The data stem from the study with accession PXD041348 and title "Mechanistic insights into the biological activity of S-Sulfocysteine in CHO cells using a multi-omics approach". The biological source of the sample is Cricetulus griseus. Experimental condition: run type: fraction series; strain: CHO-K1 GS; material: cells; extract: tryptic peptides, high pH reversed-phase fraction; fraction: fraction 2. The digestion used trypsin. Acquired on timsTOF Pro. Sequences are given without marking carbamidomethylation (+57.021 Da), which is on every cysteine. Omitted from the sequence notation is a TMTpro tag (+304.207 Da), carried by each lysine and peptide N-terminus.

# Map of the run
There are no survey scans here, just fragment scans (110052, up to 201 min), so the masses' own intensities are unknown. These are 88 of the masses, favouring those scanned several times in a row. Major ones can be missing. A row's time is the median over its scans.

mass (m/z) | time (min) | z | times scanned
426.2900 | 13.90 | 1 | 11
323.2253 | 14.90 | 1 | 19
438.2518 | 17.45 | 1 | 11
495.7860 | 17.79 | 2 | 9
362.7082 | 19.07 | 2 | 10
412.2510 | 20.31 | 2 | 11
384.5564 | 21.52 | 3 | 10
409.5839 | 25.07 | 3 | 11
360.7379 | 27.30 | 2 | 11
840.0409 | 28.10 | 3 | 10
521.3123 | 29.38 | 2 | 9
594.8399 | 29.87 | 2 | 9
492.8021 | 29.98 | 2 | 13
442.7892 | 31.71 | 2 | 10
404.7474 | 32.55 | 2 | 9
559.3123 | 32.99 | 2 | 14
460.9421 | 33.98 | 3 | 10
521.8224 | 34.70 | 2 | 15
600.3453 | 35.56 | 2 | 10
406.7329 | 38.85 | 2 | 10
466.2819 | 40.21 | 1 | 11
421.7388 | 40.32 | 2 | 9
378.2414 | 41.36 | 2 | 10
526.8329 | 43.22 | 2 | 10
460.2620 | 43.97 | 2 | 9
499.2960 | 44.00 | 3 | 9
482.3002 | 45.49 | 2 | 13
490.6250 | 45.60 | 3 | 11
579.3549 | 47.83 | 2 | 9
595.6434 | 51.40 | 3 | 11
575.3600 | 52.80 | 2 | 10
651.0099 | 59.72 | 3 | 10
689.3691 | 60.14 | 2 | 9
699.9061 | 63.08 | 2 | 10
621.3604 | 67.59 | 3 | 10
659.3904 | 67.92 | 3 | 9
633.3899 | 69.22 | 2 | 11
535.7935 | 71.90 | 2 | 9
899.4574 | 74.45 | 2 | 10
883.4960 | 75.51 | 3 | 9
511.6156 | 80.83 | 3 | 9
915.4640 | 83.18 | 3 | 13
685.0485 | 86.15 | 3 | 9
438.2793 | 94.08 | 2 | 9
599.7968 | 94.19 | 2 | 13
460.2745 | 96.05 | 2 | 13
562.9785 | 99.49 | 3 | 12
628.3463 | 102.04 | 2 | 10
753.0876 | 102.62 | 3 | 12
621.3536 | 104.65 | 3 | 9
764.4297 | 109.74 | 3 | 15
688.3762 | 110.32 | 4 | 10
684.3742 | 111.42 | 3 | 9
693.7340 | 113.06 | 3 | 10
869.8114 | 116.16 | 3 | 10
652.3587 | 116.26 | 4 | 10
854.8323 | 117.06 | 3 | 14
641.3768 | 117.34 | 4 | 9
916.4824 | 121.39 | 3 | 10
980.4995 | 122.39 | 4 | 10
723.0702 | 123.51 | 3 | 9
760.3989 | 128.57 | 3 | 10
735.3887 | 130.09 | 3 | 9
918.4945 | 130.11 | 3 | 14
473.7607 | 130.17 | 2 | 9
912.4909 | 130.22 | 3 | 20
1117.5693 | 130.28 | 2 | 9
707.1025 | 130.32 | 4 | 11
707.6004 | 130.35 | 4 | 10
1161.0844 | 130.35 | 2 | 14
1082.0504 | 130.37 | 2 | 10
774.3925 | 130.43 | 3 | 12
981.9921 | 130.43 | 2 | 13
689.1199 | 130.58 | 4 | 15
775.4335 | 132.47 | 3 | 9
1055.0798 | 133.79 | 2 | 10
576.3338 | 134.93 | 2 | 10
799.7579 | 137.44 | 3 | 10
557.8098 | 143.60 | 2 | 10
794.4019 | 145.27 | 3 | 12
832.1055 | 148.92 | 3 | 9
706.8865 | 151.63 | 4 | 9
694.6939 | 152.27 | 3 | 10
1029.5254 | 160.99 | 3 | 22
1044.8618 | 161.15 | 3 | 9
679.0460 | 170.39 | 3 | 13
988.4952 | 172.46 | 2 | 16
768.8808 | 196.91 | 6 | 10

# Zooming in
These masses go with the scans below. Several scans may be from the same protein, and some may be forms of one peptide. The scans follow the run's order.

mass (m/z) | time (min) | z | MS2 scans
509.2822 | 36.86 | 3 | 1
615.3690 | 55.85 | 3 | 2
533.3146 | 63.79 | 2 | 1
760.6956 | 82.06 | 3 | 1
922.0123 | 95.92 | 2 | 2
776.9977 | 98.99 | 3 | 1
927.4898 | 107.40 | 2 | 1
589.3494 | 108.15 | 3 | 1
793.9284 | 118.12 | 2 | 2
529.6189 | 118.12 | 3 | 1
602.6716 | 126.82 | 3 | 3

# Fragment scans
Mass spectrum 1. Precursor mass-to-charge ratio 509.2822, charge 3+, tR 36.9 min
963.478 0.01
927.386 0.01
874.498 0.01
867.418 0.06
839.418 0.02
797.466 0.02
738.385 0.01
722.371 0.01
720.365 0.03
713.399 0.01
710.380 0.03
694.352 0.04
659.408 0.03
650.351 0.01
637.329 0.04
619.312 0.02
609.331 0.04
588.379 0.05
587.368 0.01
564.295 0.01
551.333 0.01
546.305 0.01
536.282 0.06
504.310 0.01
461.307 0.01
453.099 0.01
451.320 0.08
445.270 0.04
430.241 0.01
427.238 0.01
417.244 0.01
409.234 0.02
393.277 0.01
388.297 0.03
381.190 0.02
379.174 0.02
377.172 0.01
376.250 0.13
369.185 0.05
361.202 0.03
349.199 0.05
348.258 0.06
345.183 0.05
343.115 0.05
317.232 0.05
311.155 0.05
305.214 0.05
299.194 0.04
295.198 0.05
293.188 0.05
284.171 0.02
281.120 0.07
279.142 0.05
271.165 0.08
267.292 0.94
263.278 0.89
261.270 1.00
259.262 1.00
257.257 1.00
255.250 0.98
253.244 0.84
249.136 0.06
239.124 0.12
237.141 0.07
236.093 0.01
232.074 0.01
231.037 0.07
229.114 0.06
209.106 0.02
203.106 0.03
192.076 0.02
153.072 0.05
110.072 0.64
Peptide: ACTTEAHK [highly likely]
Identified fragments: imm. H = 110.072 | cleaved tag = 305.214 | a1 = 348.258 | b1 = 376.250 | y1 = 451.320 | b2 = 536.282 | y2 = 588.379 | a3 = 609.331 | b3 = 637.329 | b4-H2O = 720.365 | b5 = 867.418

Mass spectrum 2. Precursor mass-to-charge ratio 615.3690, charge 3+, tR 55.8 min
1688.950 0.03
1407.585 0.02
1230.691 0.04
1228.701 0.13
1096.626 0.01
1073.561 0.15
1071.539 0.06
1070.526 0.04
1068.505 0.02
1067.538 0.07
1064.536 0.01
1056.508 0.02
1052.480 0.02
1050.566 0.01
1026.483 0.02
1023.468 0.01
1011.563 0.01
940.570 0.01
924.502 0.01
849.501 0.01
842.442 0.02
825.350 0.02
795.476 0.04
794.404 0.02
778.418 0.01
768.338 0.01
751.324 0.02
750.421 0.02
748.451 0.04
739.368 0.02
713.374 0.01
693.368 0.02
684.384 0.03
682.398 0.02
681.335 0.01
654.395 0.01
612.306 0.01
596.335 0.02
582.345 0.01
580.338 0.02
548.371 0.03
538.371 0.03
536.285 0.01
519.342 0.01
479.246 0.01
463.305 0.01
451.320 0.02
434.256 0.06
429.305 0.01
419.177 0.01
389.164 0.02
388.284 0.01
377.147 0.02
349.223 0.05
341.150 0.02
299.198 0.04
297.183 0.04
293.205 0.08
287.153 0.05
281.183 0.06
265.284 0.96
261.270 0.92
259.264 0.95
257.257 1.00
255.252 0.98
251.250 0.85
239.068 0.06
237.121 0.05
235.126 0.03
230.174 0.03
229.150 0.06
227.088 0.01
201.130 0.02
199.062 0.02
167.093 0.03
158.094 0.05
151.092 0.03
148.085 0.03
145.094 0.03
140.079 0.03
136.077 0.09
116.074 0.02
Peptide: unidentified

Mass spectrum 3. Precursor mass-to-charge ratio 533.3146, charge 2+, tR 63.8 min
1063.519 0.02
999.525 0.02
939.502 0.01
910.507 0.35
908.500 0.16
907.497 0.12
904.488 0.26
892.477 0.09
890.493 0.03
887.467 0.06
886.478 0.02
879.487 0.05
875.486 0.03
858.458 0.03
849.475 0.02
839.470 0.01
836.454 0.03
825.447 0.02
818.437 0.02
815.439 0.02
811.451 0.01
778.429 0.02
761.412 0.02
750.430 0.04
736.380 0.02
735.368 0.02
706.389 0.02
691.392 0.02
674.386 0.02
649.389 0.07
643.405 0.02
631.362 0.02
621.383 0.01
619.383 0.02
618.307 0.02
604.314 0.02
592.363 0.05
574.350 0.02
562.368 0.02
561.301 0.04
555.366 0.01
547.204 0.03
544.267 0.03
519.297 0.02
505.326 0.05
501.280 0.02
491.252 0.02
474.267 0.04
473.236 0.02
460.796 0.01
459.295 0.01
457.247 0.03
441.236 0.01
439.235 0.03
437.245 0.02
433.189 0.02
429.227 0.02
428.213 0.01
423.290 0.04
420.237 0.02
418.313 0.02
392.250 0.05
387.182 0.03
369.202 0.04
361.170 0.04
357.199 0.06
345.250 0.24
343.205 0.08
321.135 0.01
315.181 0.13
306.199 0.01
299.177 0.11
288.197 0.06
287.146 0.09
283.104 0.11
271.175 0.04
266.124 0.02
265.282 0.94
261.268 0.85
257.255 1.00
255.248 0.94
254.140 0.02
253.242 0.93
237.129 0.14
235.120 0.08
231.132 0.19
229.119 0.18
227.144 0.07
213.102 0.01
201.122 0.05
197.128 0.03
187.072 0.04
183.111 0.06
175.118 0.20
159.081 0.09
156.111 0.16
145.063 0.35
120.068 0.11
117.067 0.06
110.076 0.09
Peptide: SLSGELR [more likely than not]
Identified fragments: y1 = 175.118 | y2-NH3 = 271.175 | b1 = 392.250 | y4-NH3 = 457.247 | y4 = 474.267 | b2 = 505.326 | y5-NH3 = 544.267 | y5 = 561.301 | b3-H2O = 574.350 | b3 = 592.363 | b4-H2O = 631.362 | b4 = 649.389 | y6 = 674.386 | a5 = 750.430 | b5 = 778.429

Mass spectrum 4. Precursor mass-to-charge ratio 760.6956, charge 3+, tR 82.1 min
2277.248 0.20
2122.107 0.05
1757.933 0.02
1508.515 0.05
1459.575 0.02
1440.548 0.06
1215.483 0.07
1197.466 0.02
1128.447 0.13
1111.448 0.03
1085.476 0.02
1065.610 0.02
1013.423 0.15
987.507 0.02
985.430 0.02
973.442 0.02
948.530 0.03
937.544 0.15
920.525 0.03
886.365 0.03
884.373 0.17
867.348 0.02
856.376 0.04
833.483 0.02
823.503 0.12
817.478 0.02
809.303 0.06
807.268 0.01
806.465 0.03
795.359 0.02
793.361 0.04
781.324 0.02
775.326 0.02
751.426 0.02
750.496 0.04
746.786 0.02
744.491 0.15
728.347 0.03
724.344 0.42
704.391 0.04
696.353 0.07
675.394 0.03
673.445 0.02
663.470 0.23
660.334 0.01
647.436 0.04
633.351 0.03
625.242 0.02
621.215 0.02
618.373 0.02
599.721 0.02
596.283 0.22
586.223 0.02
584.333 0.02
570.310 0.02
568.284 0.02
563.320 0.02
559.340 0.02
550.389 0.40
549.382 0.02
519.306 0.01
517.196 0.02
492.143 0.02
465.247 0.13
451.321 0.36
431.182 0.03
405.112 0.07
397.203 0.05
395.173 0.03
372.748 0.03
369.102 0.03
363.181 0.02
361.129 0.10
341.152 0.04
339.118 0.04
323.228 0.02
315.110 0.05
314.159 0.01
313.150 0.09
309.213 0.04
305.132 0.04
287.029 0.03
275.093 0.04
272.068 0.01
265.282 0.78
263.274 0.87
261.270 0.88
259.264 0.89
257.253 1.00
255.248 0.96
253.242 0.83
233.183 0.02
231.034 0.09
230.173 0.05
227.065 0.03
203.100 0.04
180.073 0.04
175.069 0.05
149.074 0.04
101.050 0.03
Peptide: CMQCEDSQNCLVK [almost certain]
Identified fragments: y1 = 451.321 | b1 = 465.247 | internal CEDS = 492.143 | y2 = 550.389 | a2 = 568.284 | b2 = 596.283 | y3 = 663.470 | a3 = 696.353 | b3 = 724.344 | y4-NH3 = 806.465 | y4 = 823.503 | a4 = 856.376 | b4-NH3 = 867.348 | b4 = 884.373 | y5-NH3 = 920.525 | y5 = 937.544 | a5 = 985.430 | b5 = 1013.423 | y6 = 1065.610 | b6 = 1128.447 | b7-H2O = 1197.466 | b7 = 1215.483 | b9-NH3 = 1440.548

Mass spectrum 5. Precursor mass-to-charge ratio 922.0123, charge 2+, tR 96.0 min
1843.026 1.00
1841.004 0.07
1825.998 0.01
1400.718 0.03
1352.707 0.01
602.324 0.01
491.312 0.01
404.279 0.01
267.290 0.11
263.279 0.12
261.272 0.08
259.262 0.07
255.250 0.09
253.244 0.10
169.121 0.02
Peptide: VSPPLQVSEEQVAR [about even]
Identified fragments: b1 = 404.279 | b2 = 491.312 | y5 = 602.324 | y12 = 1352.707 | prec = 1843.026

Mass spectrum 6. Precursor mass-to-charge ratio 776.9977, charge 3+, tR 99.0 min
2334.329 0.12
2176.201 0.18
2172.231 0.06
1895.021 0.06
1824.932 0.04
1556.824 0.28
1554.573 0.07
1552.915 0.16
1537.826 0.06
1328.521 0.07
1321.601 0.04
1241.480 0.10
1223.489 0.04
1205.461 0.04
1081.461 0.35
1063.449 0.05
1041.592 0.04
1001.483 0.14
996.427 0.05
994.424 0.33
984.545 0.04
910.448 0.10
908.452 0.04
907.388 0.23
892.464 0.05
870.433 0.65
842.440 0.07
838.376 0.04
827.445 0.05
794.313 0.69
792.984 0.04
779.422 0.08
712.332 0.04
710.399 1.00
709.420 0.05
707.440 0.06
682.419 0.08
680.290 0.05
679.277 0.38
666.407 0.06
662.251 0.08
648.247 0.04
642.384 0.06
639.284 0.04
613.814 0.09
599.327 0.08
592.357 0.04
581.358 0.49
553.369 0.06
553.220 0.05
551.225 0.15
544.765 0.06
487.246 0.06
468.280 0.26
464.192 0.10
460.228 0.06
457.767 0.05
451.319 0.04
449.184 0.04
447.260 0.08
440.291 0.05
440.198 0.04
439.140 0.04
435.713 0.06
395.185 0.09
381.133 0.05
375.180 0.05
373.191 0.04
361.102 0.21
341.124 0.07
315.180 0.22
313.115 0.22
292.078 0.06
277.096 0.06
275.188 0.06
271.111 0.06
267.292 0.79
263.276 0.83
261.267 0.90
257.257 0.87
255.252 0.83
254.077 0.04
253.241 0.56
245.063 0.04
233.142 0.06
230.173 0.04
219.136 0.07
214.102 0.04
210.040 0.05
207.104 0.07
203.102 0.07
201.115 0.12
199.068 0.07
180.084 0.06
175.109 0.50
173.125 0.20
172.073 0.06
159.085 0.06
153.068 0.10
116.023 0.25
Peptide: YLECMSCSSLDQSCER [almost certain]
Identified fragments: a1 = 440.291 | y3 = 464.192 | b1 = 468.280 | y4 = 551.225 | a2 = 553.369 | b2 = 581.358 | y5-NH3 = 662.251 | y5 = 679.277 | a3 = 682.419 | b3 = 710.399 | y6 = 794.313 | a4 = 842.440 | b4 = 870.433 | y7 = 907.388 | y8 = 994.424 | b5 = 1001.483 | y9-H2O = 1063.449 | y9 = 1081.461 | y10-H2O = 1223.489 | y10 = 1241.480 | y11 = 1328.521

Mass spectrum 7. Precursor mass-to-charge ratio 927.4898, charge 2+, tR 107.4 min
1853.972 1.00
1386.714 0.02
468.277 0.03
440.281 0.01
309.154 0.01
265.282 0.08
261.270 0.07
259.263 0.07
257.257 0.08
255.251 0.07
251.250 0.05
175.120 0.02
Peptide: YPGEQCVEVVTLR [about even]
Identified fragments: y1 = 175.120 | a1 = 440.281 | b1 = 468.277 | y12 = 1386.714 | prec = 1853.972

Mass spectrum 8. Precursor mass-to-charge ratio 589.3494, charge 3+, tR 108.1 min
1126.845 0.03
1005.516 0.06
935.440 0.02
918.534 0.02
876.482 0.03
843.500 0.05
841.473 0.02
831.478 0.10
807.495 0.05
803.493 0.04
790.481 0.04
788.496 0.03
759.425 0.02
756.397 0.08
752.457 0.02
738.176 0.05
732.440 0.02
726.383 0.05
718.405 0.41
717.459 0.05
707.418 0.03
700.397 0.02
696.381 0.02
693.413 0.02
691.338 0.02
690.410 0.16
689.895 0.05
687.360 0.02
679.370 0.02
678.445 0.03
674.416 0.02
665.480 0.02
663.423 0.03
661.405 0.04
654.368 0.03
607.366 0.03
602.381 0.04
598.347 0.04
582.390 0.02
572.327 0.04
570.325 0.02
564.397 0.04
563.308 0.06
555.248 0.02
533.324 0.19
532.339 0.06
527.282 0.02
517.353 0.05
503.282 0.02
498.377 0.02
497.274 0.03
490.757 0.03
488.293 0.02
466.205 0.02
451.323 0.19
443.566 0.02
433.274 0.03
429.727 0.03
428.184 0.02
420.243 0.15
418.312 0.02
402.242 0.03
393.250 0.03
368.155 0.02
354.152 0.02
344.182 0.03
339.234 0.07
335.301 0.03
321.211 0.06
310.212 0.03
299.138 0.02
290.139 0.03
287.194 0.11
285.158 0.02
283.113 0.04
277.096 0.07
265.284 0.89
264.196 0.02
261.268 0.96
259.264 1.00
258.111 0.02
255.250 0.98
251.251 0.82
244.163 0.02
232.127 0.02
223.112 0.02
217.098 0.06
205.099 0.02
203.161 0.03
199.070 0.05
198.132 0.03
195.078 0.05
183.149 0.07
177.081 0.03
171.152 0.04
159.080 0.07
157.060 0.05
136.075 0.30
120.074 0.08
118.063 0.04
Peptide: DLGQLQENLK [highly likely]
Identified fragments: b1 = 420.243 | y1 = 451.323 | b2 = 533.324 | y2 = 564.397 | b3-H2O = 572.327 | y3 = 678.445 | a4 = 690.410 | b4-H2O = 700.397 | b4 = 718.405 | a5 = 803.493 | y4 = 807.495 | b5 = 831.478 | y5-NH3 = 918.534

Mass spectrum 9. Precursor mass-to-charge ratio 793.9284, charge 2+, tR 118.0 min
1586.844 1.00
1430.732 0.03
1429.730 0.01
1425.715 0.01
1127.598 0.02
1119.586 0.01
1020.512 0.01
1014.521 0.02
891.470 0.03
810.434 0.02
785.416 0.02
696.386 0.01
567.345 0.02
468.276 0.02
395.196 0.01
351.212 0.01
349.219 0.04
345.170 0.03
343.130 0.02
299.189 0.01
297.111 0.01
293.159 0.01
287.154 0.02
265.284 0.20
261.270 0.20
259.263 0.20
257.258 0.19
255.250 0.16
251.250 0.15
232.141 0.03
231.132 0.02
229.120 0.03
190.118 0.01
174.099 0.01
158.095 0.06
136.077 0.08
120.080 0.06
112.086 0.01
Peptide: YVENFGLIDGR [highly likely]
Identified fragments: imm. R-NH3 = 112.086 | imm. F = 120.080 | imm. Y = 136.077 | y1-NH3 = 158.095 | y2 = 232.141 | b1 = 468.276 | b2 = 567.345 | b3 = 696.386 | prec-NH3^2 = 785.416 | b4 = 810.434 | y8 = 891.470 | b6 = 1014.521 | y9 = 1020.512 | y10 = 1119.586 | b7 = 1127.598 | prec = 1586.844

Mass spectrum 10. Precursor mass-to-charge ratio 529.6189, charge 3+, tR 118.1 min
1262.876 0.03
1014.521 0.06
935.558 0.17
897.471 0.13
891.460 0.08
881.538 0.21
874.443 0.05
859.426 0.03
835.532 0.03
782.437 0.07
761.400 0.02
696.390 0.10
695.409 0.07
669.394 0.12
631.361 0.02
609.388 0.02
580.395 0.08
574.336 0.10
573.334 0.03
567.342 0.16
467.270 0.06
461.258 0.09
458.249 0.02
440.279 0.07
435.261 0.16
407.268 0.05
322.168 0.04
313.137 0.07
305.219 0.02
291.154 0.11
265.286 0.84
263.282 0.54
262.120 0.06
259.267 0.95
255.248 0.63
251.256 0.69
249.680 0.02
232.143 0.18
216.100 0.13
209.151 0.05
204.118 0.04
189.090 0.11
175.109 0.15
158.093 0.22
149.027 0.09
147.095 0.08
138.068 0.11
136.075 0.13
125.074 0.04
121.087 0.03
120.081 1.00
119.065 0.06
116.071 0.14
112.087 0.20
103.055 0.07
The same neutral mass as scan 9, at another charge and at about the same time. Recurring here: that scan's b2, b3, b6, y2 and y8.
Peptide: YVENFGLIDGR [highly likely]
Identified fragments: imm. R-NH3 = 112.087 | imm. F = 120.081 | imm. Y = 136.075 | y1-NH3 = 158.093 | y2 = 232.143 | a1 = 440.279 | b2 = 567.342 | y5 = 573.334 | b3 = 696.390 | y8-NH3 = 874.443 | y8 = 891.460 | b6 = 1014.521

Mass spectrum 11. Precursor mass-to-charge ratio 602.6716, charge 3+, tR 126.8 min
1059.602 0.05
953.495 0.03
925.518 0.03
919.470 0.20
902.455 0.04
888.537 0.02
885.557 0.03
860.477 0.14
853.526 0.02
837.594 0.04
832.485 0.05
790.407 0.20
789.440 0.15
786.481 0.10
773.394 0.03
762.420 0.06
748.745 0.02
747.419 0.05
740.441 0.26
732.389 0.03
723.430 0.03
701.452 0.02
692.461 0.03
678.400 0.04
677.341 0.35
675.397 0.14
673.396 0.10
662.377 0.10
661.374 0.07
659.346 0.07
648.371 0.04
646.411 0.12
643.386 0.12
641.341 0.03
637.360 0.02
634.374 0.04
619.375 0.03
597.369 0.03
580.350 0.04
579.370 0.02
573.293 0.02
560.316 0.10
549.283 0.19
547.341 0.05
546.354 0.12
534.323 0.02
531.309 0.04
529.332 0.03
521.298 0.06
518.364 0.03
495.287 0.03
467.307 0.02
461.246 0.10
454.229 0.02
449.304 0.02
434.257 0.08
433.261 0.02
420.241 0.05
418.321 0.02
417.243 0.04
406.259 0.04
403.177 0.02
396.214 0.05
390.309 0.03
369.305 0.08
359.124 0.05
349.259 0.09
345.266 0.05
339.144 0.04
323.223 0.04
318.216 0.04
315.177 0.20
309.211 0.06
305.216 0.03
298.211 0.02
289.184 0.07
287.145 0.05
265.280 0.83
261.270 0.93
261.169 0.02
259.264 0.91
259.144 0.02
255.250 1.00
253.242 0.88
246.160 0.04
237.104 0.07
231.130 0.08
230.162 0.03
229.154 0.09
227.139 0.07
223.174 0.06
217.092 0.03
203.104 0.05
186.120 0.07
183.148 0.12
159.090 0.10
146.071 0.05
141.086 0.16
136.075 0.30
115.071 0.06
Peptide: EQDIYLPIANVAR [highly likely]
Identified fragments: imm. Y = 136.075 | y2 = 246.160 | cleaved tag = 305.216 | a1 = 406.259 | b1 = 434.257 | a2 = 534.323 | y6 = 643.386 | b3 = 677.341 | y7 = 740.441 | b4-NH3 = 773.394 | y8 = 853.526 | b5 = 953.495

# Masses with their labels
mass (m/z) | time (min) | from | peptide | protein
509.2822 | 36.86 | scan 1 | ACTTEAHK | Taf12
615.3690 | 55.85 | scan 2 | no label | -
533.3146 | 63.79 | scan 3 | SLSGELR (uncertain) | Ccar1, if the peptide is right
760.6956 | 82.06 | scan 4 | CMQCEDSQNCLVK | Upar
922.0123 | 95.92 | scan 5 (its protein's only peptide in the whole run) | VSPPLQVSEEQVAR (uncertain) | Ubiquitin-associated domain-containing protein 2 (A0A061IQ62), if the peptide is right (rests on one peptide)
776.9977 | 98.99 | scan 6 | YLECMSCSSLDQSCER | Upar
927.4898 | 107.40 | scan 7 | YPGEQCVEVVTLR (uncertain) | Upar, if the peptide is right
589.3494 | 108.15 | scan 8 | DLGQLQENLK | Ccar1
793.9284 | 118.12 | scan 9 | YVENFGLIDGR | Spcs2
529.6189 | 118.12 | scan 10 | YVENFGLIDGR | Spcs2
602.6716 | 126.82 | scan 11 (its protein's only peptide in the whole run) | EQDIYLPIANVAR | Nuclear transcription factor Y subunit beta (G3HQL7) (rests on one peptide)

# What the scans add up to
- Scans 4 and 6: 2 peptides of Urokinase plasminogen activator surface receptor (Upar, Q9R119). These scans cover residues 21-33 and 111-126 of its 322 residues. Scan 7 may belong here too.